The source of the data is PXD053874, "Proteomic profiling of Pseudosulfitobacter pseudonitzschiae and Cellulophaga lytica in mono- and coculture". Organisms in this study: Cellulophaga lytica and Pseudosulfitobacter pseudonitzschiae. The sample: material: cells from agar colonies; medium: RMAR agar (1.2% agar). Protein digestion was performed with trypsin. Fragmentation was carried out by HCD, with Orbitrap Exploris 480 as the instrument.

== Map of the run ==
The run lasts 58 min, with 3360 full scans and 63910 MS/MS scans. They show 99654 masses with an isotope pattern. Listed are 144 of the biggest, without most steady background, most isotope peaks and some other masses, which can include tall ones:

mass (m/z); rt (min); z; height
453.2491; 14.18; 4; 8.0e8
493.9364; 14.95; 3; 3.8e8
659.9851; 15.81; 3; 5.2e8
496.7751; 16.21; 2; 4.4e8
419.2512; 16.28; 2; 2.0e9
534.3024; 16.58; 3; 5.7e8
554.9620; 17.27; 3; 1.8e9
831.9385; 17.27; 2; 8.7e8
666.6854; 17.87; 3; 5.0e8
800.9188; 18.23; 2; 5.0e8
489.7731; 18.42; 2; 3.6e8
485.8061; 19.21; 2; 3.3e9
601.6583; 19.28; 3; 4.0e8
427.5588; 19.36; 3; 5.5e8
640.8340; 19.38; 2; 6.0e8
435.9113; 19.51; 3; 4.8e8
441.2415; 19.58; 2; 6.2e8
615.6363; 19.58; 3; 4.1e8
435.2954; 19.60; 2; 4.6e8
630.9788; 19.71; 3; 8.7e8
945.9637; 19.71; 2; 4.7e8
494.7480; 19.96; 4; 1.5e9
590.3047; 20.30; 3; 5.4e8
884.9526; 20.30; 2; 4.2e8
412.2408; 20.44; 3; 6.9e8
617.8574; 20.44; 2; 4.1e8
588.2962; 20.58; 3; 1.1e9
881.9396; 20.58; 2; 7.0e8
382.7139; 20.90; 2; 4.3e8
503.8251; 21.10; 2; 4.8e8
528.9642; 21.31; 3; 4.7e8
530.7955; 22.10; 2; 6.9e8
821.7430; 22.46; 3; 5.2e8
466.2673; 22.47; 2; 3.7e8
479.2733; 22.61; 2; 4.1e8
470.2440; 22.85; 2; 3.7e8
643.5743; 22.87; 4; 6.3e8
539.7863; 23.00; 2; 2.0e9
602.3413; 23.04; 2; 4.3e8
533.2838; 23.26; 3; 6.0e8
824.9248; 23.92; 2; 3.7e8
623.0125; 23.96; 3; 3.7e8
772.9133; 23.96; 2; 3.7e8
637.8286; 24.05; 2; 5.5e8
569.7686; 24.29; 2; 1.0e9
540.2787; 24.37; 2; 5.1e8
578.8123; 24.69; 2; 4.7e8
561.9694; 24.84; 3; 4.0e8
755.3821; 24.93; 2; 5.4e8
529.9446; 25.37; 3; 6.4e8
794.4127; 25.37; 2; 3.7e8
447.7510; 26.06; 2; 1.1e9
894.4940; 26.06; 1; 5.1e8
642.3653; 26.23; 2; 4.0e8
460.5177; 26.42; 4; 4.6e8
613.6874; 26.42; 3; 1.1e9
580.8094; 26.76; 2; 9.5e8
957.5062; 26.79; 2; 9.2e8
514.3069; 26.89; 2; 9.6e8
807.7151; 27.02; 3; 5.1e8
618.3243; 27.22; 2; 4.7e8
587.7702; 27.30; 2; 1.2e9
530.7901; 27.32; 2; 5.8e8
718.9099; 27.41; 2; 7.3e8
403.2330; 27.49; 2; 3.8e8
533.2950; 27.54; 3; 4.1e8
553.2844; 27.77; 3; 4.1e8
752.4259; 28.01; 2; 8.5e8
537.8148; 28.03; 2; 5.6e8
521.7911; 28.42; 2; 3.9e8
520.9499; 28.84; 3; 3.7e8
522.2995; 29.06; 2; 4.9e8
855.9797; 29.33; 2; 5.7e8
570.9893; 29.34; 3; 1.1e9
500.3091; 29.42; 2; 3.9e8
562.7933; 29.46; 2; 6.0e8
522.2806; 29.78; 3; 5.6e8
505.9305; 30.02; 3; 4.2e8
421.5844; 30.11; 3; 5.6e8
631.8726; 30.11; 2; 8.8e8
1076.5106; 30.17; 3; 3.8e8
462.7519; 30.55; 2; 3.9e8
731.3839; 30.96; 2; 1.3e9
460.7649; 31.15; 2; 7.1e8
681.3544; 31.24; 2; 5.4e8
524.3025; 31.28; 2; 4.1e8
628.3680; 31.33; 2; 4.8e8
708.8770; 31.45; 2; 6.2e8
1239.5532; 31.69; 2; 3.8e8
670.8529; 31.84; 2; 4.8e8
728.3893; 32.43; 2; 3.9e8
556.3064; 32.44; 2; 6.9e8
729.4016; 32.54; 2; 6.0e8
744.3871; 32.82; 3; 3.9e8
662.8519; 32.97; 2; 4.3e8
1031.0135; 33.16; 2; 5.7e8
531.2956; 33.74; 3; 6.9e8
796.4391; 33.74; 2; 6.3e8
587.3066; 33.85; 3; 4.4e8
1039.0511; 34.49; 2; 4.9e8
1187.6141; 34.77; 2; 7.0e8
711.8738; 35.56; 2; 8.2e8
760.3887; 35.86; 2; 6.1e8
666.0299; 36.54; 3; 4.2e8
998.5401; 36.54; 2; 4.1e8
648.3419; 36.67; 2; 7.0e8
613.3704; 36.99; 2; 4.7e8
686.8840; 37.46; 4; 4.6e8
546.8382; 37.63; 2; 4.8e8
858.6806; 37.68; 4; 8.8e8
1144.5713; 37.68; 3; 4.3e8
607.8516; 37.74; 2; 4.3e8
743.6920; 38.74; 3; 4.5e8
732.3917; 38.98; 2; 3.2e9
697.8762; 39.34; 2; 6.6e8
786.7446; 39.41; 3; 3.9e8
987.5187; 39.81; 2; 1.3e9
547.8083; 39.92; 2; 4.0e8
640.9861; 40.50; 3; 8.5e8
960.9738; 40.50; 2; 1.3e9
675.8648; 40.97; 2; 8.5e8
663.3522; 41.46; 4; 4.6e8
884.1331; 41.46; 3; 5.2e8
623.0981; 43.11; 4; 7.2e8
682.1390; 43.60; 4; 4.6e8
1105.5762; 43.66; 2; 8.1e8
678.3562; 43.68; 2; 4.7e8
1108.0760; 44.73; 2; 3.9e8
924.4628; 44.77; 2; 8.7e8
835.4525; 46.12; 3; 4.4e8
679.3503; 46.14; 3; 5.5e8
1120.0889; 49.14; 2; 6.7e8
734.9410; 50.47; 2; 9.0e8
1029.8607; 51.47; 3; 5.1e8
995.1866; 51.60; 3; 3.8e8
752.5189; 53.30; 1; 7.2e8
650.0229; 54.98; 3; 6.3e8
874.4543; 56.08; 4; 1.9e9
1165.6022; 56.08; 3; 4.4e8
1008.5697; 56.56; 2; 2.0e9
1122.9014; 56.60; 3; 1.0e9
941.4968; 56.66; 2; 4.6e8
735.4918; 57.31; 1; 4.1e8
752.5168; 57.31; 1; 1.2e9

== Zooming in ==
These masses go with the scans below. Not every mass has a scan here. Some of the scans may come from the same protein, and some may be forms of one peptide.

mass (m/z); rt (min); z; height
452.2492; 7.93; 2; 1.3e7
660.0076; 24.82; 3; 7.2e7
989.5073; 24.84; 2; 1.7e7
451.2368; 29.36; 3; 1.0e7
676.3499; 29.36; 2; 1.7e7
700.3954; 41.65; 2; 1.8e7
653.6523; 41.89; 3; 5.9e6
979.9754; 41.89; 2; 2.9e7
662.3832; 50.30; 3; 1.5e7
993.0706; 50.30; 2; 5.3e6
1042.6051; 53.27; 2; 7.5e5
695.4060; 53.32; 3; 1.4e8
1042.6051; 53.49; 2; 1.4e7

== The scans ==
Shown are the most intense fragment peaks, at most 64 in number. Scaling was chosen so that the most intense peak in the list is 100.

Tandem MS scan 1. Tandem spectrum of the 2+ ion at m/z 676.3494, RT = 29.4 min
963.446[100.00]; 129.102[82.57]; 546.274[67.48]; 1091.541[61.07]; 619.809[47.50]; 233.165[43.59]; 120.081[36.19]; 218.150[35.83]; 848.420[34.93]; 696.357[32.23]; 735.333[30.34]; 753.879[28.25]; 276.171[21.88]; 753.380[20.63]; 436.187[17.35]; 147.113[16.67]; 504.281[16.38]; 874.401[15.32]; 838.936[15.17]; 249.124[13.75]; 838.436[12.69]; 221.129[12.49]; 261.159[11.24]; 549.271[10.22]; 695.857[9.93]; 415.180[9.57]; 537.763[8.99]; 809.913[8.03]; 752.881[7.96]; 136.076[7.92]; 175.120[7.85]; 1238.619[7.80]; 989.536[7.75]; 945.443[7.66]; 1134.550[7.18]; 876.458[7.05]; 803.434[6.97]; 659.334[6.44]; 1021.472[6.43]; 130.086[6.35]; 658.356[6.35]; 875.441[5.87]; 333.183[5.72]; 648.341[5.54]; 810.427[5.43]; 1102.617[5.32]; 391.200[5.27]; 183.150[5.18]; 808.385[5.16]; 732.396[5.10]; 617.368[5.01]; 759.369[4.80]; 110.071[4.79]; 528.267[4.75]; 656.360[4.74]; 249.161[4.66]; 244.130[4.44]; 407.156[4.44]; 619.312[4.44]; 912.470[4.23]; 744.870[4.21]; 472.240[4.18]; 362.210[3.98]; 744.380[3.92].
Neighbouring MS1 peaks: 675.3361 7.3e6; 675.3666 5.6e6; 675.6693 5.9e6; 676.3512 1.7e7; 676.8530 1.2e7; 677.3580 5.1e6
Call: IFKDLDAICDAK (0.90)
Protein: 3-hydroxybutyryl-CoA dehydrogenase (Celly_3277, F0RF77)
Interpreted peaks:
immonium F	120.081
y1-H2O+	129.102
y1-NH3+	130.086
y1+	147.113
y2+	218.150
a2+	233.165
internal KD	244.130
b2+	261.159
internal FK	276.171
internal FKD	391.200
internal DLDA	415.180
y4+	436.187
internal KDLD	472.240
b4+	504.281
y10-NH3++	537.763
y10++	546.274
y5+	549.271
b5+	617.368
y11++	619.809
b6+	732.396
y7+	735.333
b7+	803.434
y8+	848.420
y9-H2O+	945.443
y9+	963.446
y10+	1091.541
b10+	1134.550
y11+	1238.619

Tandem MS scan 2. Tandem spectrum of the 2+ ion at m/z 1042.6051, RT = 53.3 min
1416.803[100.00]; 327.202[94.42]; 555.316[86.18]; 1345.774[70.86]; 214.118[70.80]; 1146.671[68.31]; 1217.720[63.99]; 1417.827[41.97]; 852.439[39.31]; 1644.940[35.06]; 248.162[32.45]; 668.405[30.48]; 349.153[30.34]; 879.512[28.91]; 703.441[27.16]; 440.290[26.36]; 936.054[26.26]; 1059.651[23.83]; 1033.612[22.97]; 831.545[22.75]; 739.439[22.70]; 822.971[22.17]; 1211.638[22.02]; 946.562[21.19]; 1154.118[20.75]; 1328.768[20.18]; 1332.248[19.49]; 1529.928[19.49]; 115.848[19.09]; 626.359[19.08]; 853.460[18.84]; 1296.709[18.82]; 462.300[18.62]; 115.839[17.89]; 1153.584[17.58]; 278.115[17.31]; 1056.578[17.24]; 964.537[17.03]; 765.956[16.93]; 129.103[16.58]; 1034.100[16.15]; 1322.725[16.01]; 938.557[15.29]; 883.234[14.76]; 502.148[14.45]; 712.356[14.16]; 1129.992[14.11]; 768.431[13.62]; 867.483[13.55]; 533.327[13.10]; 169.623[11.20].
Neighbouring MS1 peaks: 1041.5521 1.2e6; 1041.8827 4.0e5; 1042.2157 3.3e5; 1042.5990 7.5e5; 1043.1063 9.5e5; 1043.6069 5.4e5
Call: VNLIDIAQASLDKGLATITK (0.99)
Protein: 3-hydroxybutyryl-CoA dehydrogenase (Celly_3277, F0RF77)
Interpreted peaks:
y1-H2O+	129.103
b2+	214.118
y2+	248.162
b3+	327.202
b4+	440.290
y4+	462.300
y5+	533.327
b5+	555.316
b6+	668.405
y7+	703.441
b7+	739.439
y16++	822.971
y8+	831.545
b8+	867.483
y17++	879.512
y18++	936.054
y9+	946.562
p-H2O++	1033.612
p-NH3++	1034.100
y10+	1059.651
y11+	1146.671
y12+	1217.720
y13-NH3+	1328.768
y13+	1345.774
y14+	1416.803
y15+	1529.928
y16+	1644.940

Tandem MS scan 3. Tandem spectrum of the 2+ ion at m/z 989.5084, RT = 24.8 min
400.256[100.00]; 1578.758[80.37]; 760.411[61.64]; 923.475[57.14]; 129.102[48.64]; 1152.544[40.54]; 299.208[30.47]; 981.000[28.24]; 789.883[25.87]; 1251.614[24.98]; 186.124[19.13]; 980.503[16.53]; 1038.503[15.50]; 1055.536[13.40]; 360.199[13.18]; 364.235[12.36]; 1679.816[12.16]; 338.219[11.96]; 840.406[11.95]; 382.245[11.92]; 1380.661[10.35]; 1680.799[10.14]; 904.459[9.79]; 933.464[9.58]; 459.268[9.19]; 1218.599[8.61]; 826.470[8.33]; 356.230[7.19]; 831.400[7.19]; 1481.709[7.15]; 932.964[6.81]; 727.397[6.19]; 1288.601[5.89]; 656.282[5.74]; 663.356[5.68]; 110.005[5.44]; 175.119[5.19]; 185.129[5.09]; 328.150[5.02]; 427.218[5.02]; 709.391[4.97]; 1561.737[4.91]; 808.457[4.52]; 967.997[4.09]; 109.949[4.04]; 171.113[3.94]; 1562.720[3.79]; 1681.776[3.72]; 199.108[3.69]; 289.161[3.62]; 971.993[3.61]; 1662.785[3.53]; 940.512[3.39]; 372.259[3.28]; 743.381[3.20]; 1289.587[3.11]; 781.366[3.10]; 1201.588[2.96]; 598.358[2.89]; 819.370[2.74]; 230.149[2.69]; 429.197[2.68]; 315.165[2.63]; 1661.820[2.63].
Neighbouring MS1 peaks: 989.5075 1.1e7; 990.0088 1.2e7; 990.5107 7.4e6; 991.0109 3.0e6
Call: LGKTPTEVNDYPGFVANR (0.99)
Protein: 3-hydroxybutyryl-CoA dehydrogenase (Celly_3277, F0RF77)
Interpreted peaks:
b2+	171.113
y1+	175.119
internal GK	186.124
internal TP	199.108
internal KT	230.149
y2+	289.161
b3+	299.208
internal PTE	328.150
y3+	360.199
a4+	372.259
b4-H2O+	382.245
b4+	400.256
internal PTEV	427.218
internal TPTE	429.197
y4+	459.268
b6+	598.358
y6+	663.356
b7-H2O+	709.391
b7+	727.397
y7-NH3+	743.381
y7+	760.411
y14-NH3++	781.366
y14++	789.883
b8-H2O+	808.457
b8+	826.470
y15-H2O++	831.400
y15++	840.406
y16++	904.459
y8+	923.475
y17++	932.964
y17++ 13C	933.464
b9+	940.512
p-H2O++	980.503
p-NH3++	981.000
y9+	1038.503
b10+	1055.536
y10+	1152.544
b11+	1218.599
y11+	1251.614
y12+	1380.661
y13+	1481.709
y14-NH3+	1561.737
y14+	1578.758
y15-NH3+	1662.785
y15+	1679.816

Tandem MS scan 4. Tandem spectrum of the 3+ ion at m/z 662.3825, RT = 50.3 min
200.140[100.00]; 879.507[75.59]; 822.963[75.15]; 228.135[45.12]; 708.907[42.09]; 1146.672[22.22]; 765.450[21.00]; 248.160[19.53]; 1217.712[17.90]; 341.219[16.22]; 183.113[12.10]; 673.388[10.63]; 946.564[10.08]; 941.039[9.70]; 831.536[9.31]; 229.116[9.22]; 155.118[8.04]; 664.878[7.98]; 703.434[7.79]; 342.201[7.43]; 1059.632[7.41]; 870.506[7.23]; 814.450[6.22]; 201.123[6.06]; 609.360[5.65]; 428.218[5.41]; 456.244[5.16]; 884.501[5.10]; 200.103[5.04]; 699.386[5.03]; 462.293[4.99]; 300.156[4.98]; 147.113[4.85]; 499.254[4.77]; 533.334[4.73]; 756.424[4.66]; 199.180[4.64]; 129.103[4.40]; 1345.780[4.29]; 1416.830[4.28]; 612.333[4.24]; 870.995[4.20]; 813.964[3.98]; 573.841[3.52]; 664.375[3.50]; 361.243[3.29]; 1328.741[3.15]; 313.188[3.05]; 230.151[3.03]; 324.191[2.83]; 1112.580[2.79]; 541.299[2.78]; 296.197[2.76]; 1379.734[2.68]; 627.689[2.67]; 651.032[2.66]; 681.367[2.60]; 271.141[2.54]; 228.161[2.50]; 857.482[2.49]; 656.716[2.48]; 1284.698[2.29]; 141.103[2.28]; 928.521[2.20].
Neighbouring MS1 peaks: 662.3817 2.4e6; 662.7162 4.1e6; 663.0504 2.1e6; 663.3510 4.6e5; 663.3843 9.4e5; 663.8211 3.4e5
Against scan 2, this peptide measures about 99.07 Da lighter. Shared peaks include scan 2's y7+, y8+, y9+, y11+, y12+, y13+, y16++ and y17++. Shifted by that mass: that scan's b3+ to 228.135 (b2+ here), b4+ to 341.219 (b3+ here), b5+ to 456.244 (b4+ here).
Call: NLIDIAQASLDKGLATITK (0.99)
Protein: 3-hydroxybutyryl-CoA dehydrogenase (Celly_3277, F0RF77)
Interpreted peaks:
y1-H2O+	129.103
y1+	147.113
internal SL-H2O	183.113
internal AQ	200.103
a2+	200.140
internal SL	201.123
b2+	228.135
y2-H2O+	230.151
y2+	248.160
internal AQA	271.141
internal DIA	300.156
internal IAQ	313.188
b3-NH3+	324.191
b3+	341.219
internal LID	342.201
y3+	361.243
internal DIAQ	428.218
b4+	456.244
y4+	462.293
y5+	533.334
y11++	573.841
y12++	609.360
y13-NH3++	664.878
y13++	673.388
y7+	703.434
y14++	708.907
y15++	765.450
y16-H2O++	813.964
y16-NH3++	814.450
y16++	822.963
y8+	831.536
y17-H2O++	870.506
y17-NH3++	870.995
y17++	879.507
y9+	946.564
y11+	1146.672
y12+	1217.712
y13-NH3+	1328.741
y13+	1345.780

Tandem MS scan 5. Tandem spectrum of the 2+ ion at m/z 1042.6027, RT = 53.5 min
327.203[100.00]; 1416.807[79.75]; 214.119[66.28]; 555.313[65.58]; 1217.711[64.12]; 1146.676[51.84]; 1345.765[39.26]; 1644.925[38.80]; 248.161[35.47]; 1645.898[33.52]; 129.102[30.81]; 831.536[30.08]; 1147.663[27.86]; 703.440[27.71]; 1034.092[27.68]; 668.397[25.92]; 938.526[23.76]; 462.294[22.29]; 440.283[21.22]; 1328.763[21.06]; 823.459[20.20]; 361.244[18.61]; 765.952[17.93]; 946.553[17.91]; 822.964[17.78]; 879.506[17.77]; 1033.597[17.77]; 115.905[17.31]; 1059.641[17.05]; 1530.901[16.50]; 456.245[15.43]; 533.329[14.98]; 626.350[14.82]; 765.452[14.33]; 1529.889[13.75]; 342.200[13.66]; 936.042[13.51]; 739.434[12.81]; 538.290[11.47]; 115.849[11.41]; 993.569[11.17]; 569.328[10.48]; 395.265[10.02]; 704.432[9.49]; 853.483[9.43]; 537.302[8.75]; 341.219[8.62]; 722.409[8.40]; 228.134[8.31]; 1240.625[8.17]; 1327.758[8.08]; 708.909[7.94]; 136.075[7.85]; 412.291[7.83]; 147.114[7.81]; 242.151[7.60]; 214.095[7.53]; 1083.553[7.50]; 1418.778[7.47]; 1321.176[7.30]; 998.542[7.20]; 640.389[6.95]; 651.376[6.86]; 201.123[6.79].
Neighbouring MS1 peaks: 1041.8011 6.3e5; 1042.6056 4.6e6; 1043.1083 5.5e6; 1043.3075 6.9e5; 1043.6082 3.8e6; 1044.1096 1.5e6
Same precursor as scan 2 and at about the same time. Shared peaks include that scan's y11+, y12+, y13+, y14+, y16+, y16++, y17++ and y18++.
Call: VNLIDIAQASLDKGLATITK (0.99)
Protein: 3-hydroxybutyryl-CoA dehydrogenase (Celly_3277, F0RF77)
Interpreted peaks:
y1-H2O+	129.102
y1+	147.114
internal SL	201.123
b2+	214.119
internal NL	228.134
internal GLA	242.151
y2+	248.161
b3+	327.203
internal NLI	341.219
internal LID	342.200
y3+	361.244
a4+	412.291
b4+	440.283
internal NLID	456.245
y4+	462.294
y5+	533.329
b5-H2O+	537.302
b5-NH3+	538.290
b5+	555.313
b6-NH3+	651.376
b6+	668.397
y7+	703.440
y14++	708.909
b7-NH3+	722.409
b7+	739.434
y15++	765.452
y15++ 13C	765.952
y16++	822.964
y16++ 13C	823.459
y8+	831.536
b17-H2O++	853.483
y17++	879.506
y18++	936.042
b9+	938.526
y9+	946.553
p-H2O++	1033.597
p-NH3++	1034.092
y10+	1059.641
y11+	1146.676
y12+	1217.711
y13-H2O+	1327.758
y13-NH3+	1328.763
y13+	1345.765
y14+	1416.807
y15+	1529.889
y15+ 13C	1530.901
y16+	1644.925

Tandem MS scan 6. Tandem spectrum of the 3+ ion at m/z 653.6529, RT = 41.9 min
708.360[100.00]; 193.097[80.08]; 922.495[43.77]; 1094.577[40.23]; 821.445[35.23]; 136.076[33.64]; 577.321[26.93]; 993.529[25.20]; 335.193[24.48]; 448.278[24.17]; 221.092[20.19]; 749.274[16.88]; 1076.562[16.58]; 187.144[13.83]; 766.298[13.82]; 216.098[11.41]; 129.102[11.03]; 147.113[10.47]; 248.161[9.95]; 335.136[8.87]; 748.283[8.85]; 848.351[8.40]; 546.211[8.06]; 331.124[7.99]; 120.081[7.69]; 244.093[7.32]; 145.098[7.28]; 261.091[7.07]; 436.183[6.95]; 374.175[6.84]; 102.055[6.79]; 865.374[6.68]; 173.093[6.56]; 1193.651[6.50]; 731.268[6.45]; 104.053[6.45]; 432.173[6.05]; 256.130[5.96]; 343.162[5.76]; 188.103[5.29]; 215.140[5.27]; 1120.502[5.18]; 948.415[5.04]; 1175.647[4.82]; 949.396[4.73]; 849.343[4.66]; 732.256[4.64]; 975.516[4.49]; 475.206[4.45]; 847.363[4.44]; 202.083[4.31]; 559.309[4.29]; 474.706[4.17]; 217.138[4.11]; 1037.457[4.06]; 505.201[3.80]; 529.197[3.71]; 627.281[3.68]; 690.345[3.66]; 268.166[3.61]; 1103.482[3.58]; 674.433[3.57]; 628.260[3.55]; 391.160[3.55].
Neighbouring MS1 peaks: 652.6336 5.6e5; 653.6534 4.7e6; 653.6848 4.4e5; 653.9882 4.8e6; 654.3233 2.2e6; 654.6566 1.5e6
Call: GYNTSNEVTATIMELSTK (0.99)
Protein: 3-hydroxybutyryl-CoA dehydrogenase (Celly_3277, F0RF77)
Interpreted peaks:
immonium E	102.055
immonium M	104.053
y1-H2O+	129.102
immonium Y	136.076
internal TA-CO	145.098
y1+	147.113
internal TA	173.093
internal TI-CO	187.144
internal NT-CO	188.103
a2+	193.097
internal SN	202.083
internal TI	215.140
internal NT	216.098
b2+	221.092
internal NE	244.093
y2+	248.161
internal ME	261.091
internal SNE	331.124
b3+	335.136
y3+	335.193
internal NEV	343.162
internal IME	374.175
internal TSNE	432.173
b4+	436.183
y4+	448.278
b5-H2O+	505.201
y5-H2O+	559.309
y5+	577.321
y6-H2O+	690.345
y6+	708.360
b7-NH3+	749.274
b7+	766.298
y7+	821.445
b8-H2O+	847.363
b8-NH3+	848.351
b8+	865.374
y8+	922.495
b9-H2O+	948.415
b9-NH3+	949.396
y9-H2O+	975.516
y9+	993.529
b10+	1037.457
y10-H2O+	1076.562
y10+	1094.577
b11-H2O+	1120.502
y11+	1193.651

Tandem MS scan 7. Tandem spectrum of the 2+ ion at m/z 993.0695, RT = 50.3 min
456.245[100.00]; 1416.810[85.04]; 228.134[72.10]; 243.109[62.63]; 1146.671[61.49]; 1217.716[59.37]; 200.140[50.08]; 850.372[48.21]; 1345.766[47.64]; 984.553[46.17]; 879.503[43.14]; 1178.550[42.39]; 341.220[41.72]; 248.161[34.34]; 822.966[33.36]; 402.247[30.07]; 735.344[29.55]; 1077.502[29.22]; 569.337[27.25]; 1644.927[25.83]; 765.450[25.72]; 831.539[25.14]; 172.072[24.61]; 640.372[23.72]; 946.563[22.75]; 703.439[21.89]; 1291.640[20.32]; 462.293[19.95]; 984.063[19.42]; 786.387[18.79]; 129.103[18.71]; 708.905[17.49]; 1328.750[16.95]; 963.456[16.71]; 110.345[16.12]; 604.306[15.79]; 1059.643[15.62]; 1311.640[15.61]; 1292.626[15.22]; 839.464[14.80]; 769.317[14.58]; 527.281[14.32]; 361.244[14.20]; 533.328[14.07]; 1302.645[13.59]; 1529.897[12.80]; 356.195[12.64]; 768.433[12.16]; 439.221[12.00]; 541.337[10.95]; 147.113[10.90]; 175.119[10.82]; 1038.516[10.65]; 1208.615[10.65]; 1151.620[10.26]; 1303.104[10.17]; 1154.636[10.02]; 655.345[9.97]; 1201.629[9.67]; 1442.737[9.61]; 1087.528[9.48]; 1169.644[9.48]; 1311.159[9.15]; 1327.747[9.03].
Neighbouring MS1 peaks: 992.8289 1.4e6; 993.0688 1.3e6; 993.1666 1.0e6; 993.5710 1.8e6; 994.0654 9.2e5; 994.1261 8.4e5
The same neutral mass as scan 4, in a different charge state and at about the same time. Shared peaks include that scan's y9+, y11+, y12+, y13+, y14++, y15++, y16++ and y17++.
Call: NLIDIAQASLDKGLATITK (0.99)
Protein: 3-hydroxybutyryl-CoA dehydrogenase (Celly_3277, F0RF77)
Interpreted peaks:
y1-H2O+	129.103
y1+	147.113
a2+	200.140
b2+	228.134
y2+	248.161
b3+	341.220
y3+	361.244
b4-NH3+	439.221
b4+	456.245
y4+	462.293
y5+	533.328
a5+	541.337
b5+	569.337
b6+	640.372
y7+	703.439
y14++	708.905
y15++	765.450
b7+	768.433
y16++	822.966
y8+	831.539
b8+	839.464
y17++	879.503
y9+	946.563
p-H2O++	984.063
p-NH3++	984.553
y10+	1059.643
y11+	1146.671
y12+	1217.716
y13-H2O+	1327.747
y13-NH3+	1328.750
y13+	1345.766
y14+	1416.810
y15+	1529.897
y16+	1644.927

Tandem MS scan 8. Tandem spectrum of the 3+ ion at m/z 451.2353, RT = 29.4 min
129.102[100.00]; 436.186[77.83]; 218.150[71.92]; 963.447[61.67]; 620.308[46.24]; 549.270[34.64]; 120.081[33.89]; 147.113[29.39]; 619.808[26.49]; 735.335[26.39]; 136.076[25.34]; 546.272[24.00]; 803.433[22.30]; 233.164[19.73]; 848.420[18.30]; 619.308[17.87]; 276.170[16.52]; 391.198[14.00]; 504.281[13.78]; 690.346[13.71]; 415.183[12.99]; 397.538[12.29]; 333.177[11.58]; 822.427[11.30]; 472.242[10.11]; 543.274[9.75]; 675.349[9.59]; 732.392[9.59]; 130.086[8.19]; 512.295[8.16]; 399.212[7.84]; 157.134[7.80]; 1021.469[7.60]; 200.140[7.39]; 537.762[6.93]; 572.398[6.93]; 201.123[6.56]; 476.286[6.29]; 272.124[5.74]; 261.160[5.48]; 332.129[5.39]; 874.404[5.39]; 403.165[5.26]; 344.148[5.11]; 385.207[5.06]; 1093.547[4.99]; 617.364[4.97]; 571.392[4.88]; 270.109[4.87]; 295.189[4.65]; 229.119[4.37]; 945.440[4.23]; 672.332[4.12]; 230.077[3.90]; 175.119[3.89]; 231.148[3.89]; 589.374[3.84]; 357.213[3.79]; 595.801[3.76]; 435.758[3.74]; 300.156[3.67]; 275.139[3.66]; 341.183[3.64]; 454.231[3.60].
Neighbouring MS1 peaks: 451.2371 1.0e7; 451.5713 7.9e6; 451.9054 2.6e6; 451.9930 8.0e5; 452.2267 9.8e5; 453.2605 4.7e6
The same neutral mass as scan 1, at another charge and at about the same time. The peaks in common include scan 1's y2+, y4+, y5+, y7+, y8+, y9+, y10++ and y11++.
Call: IFKDLDAICDAK (0.90)
Protein: 3-hydroxybutyryl-CoA dehydrogenase (Celly_3277, F0RF77)
Interpreted peaks:
immonium F	120.081
y1-H2O+	129.102
y1-NH3+	130.086
y1+	147.113
y2-H2O+	200.140
y2-NH3+	201.123
y2+	218.150
internal DL	229.119
a2+	233.164
b2+	261.160
y5++	275.139
internal FK	276.170
internal LDA	300.156
internal ICD	332.129
y3+	333.177
internal DLD	344.148
internal KDL	357.213
internal FKD	391.198
internal DAIC	403.165
internal DLDA	415.183
y4+	436.186
internal KDLD	472.242
a4+	476.286
b4+	504.281
y10-NH3++	537.762
y10++	546.272
y5+	549.270
a5+	589.374
b5+	617.364
y11++	619.808
y6+	620.308
b6+	732.392
y7+	735.335
b7+	803.433
y8+	848.420
y9-H2O+	945.440
y9+	963.447

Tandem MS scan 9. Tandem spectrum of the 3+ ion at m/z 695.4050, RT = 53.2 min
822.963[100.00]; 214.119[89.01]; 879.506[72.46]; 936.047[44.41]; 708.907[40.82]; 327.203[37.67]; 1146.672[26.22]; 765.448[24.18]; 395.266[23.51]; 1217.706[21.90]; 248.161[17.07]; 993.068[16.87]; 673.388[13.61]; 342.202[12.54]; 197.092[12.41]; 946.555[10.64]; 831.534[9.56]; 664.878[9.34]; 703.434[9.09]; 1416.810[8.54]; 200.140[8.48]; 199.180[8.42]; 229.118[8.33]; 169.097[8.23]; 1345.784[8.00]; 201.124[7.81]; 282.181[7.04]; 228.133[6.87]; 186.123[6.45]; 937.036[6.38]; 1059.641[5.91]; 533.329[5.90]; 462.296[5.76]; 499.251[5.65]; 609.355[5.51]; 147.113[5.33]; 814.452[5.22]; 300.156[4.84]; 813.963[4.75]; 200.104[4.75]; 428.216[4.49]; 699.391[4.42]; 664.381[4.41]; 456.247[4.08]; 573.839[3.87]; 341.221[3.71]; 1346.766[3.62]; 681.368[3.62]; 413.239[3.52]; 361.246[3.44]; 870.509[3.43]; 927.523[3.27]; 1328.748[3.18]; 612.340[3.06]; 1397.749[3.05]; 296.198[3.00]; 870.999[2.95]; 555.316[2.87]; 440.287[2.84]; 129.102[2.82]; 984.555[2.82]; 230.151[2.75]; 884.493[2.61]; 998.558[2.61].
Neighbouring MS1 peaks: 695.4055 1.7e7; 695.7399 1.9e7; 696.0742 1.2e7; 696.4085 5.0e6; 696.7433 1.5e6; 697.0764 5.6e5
Same neutral mass as scan 5, at another charge and at about the same time. The peaks in common include that scan's y12+, y13+, y14+, y14++, y15++, y16++, y17++ and y18++.
Call: VNLIDIAQASLDKGLATITK (0.99)
Protein: 3-hydroxybutyryl-CoA dehydrogenase (Celly_3277, F0RF77)
Interpreted peaks:
y1-H2O+	129.102
y1+	147.113
a2+	186.123
b2-NH3+	197.092
internal AQ	200.104
internal NL-CO	200.140
internal SL	201.124
b2+	214.119
internal NL	228.133
internal ID	229.118
y2-H2O+	230.151
y2+	248.161
internal DIA	300.156
b3+	327.203
internal NLI	341.221
internal LID	342.202
y3+	361.246
internal IDIA	413.239
internal DIAQ	428.216
b4+	440.287
internal NLID	456.247
y4+	462.296
y5+	533.329
b5+	555.316
y11++	573.839
y12++	609.355
y13-H2O++	664.381
y13-NH3++	664.878
y13++	673.388
y7+	703.434
y14++	708.907
y15++	765.448
y16-H2O++	813.963
y16-NH3++	814.452
y16++	822.963
y8+	831.534
y17-H2O++	870.509
y17-NH3++	870.999
y17++	879.506
y18-NH3++	927.523
y18++	936.047
y9+	946.555
y19-NH3++	984.555
y19++	993.068
y10+	1059.641
y11+	1146.672
y12+	1217.706
y13-NH3+	1328.748
y13+	1345.784
y14+	1416.810

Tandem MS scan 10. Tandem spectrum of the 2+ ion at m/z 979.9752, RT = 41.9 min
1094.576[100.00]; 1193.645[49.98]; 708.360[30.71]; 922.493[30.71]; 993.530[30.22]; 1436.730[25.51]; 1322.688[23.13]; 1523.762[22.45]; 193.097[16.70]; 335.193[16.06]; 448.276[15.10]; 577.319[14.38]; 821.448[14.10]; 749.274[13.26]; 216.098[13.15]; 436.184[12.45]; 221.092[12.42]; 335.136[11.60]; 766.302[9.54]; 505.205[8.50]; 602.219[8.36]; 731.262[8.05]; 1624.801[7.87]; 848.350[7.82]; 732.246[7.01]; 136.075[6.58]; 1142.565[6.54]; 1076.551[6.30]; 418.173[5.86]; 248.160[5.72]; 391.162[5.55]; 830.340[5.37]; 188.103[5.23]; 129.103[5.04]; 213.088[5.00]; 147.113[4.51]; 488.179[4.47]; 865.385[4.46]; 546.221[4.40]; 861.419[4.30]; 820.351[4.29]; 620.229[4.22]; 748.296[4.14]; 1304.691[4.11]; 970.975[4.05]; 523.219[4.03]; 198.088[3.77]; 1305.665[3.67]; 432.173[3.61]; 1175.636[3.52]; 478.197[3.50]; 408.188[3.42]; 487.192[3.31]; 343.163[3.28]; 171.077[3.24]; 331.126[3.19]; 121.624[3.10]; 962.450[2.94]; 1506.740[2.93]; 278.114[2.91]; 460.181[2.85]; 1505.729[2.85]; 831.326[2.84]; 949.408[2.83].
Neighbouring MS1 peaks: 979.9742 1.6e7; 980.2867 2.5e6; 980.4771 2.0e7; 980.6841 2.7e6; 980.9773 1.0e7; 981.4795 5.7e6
Same neutral mass as scan 6, at another charge and at about the same time. Recurring here: that scan's y4+, y5+, y6+, y7+, y8+, y9+, y10+ and y11+.
Call: GYNTSNEVTATIMELSTK (0.99)
Protein: 3-hydroxybutyryl-CoA dehydrogenase (Celly_3277, F0RF77)
Interpreted peaks:
y1-H2O+	129.103
immonium Y	136.075
y1+	147.113
internal NT-CO	188.103
a2+	193.097
internal NT-H2O	198.088
internal NT	216.098
b2+	221.092
y2+	248.160
internal YN	278.114
internal SNE	331.126
b3+	335.136
y3+	335.193
internal NEV	343.163
a4+	408.188
b4-H2O+	418.173
internal TSNE	432.173
b4+	436.184
y4+	448.276
b5-H2O+	505.205
b5+	523.219
y5+	577.319
b6-NH3+	620.229
y6+	708.360
b7-H2O+	748.296
b7-NH3+	749.274
b7+	766.302
y7+	821.448
b8-NH3+	848.350
y16-NH3++	861.419
y8+	922.493
p-H2O++	970.975
y9+	993.530
y10+	1094.576
y11-H2O+	1175.636
y11+	1193.645
y12-NH3+	1305.665
y12+	1322.688
y13+	1436.730
y14-NH3+	1506.740
y14+	1523.762
y15+	1624.801

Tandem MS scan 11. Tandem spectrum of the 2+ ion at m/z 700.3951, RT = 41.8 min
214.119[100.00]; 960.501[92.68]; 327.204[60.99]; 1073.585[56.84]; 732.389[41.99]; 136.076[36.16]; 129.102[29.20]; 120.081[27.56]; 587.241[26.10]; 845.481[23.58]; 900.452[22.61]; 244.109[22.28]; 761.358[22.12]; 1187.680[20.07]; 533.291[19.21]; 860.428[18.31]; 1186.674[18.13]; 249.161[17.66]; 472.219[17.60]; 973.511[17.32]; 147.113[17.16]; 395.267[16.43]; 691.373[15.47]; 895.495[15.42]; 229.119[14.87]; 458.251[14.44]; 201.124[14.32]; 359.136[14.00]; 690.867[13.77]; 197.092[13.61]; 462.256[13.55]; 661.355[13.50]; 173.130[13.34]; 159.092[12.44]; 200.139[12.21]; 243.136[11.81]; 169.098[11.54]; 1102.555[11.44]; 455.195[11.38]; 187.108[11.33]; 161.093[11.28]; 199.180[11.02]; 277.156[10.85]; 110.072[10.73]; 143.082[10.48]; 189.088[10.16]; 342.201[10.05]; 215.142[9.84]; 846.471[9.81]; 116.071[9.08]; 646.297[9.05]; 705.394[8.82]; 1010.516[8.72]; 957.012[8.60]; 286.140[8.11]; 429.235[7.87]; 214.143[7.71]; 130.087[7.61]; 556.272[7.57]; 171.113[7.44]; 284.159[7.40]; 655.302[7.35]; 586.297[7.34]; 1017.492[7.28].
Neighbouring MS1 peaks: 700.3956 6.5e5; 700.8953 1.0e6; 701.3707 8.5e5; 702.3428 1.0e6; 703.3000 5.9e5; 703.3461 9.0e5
Relative to scan 5, the neutral mass is about 684.42 Da lighter. Recurring here: scan 5's b2+, b3+ and y1+. Shifted by that mass: that scan's y11+ to 462.256 (y4+ here), y12+ to 533.291 (y5+ here), y13+ to 661.355 (y6+ here), y14+ to 732.389 (y7+ here), y15+ to 845.481 (y8+ here).
Call: VNLIDIAQASLDK (0.99)
Protein: 3-hydroxybutyryl-CoA dehydrogenase (Celly_3277, F0RF77)
Interpreted peaks:
y1-H2O+	129.102
y1-NH3+	130.087
y1+	147.113
internal SL-CO	173.130
b2-NH3+	197.092
internal SL	201.124
b2+	214.119
internal ID	229.119
b3+	327.204
internal LID	342.201
y4+	462.256
y5+	533.291
y6+	661.355
y7+	732.389
y8+	845.481
y9+	960.501
y10+	1073.585
y11+	1186.674
y11+ 13C	1187.680

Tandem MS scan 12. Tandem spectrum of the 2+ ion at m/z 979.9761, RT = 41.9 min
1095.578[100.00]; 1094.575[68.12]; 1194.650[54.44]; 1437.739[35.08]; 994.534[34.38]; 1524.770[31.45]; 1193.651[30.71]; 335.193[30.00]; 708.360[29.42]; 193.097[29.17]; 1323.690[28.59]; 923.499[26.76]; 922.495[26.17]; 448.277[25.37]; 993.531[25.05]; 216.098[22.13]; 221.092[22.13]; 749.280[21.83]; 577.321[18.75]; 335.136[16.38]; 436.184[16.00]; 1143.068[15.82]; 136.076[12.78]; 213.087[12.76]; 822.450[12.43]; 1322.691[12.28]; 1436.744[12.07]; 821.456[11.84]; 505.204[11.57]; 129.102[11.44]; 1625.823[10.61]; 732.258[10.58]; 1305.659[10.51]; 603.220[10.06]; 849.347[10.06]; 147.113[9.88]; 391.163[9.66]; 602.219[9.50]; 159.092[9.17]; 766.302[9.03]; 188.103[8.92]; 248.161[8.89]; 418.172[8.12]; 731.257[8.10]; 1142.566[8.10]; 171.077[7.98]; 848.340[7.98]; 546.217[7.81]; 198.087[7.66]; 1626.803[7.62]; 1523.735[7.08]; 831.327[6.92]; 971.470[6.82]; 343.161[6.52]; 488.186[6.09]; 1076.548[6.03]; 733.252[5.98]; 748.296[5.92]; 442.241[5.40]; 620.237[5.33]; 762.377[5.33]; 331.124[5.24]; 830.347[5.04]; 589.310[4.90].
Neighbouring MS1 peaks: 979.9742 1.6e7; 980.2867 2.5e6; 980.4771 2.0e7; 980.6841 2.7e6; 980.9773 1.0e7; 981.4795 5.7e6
Same neutral mass as scan 6, in a different charge state and at about the same time. The peaks in common include scan 6's y3+, y4+, y5+, y6+, y8+, y9+, y10+ and y11+.
Call: GYNTSNEVTATIMELSTK (0.99)
Protein: 3-hydroxybutyryl-CoA dehydrogenase (Celly_3277, F0RF77)
Interpreted peaks:
y1-H2O+	129.102
immonium Y	136.076
y1+	147.113
internal NT-CO	188.103
a2+	193.097
internal NT-H2O	198.087
internal NT	216.098
b2+	221.092
y2+	248.161
internal SNE	331.124
b3+	335.136
y3+	335.193
internal NEV	343.161
b4-H2O+	418.172
b4+	436.184
y4+	448.277
b5-H2O+	505.204
y5+	577.321
b6-NH3+	620.237
y6+	708.360
b7-H2O+	748.296
b7-NH3+	749.280
b7+	766.302
b8-NH3+	848.340
y8+	922.495
y8+ 13C	923.499
p-NH3++	971.470
y9+	993.531
y10+	1094.575
y11+	1193.651
y12-NH3+	1305.659
y12+	1322.691
y13+	1436.744

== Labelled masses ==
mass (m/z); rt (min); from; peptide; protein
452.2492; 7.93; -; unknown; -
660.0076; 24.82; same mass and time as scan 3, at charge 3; LGKTPTEVNDYPGFVANR; 3-hydroxybutyryl-CoA dehydrogenase (F0RF77)
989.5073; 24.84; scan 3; LGKTPTEVNDYPGFVANR; 3-hydroxybutyryl-CoA dehydrogenase (F0RF77)
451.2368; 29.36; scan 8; IFKDLDAICDAK; 3-hydroxybutyryl-CoA dehydrogenase (F0RF77)
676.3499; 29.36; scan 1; IFKDLDAICDAK; 3-hydroxybutyryl-CoA dehydrogenase (F0RF77)
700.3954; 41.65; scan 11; VNLIDIAQASLDK; 3-hydroxybutyryl-CoA dehydrogenase (F0RF77)
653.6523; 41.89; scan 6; GYNTSNEVTATIMELSTK; 3-hydroxybutyryl-CoA dehydrogenase (F0RF77)
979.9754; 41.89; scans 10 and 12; GYNTSNEVTATIMELSTK; 3-hydroxybutyryl-CoA dehydrogenase (F0RF77)
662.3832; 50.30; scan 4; NLIDIAQASLDKGLATITK; 3-hydroxybutyryl-CoA dehydrogenase (F0RF77)
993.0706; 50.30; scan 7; NLIDIAQASLDKGLATITK; 3-hydroxybutyryl-CoA dehydrogenase (F0RF77)
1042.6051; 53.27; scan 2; VNLIDIAQASLDKGLATITK; 3-hydroxybutyryl-CoA dehydrogenase (F0RF77)
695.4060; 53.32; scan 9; VNLIDIAQASLDKGLATITK; 3-hydroxybutyryl-CoA dehydrogenase (F0RF77)
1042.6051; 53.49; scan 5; VNLIDIAQASLDKGLATITK; 3-hydroxybutyryl-CoA dehydrogenase (F0RF77)

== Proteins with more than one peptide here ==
- Scans 1, 2, 3, 4, 5, 6, 7, 8, 9, 10, 11 and 12: 6 peptides of 3-hydroxybutyryl-CoA dehydrogenase (Celly_3277, F0RF77). These scans cover residues 27-46, 99-110 and 155-190 of its 296 residues.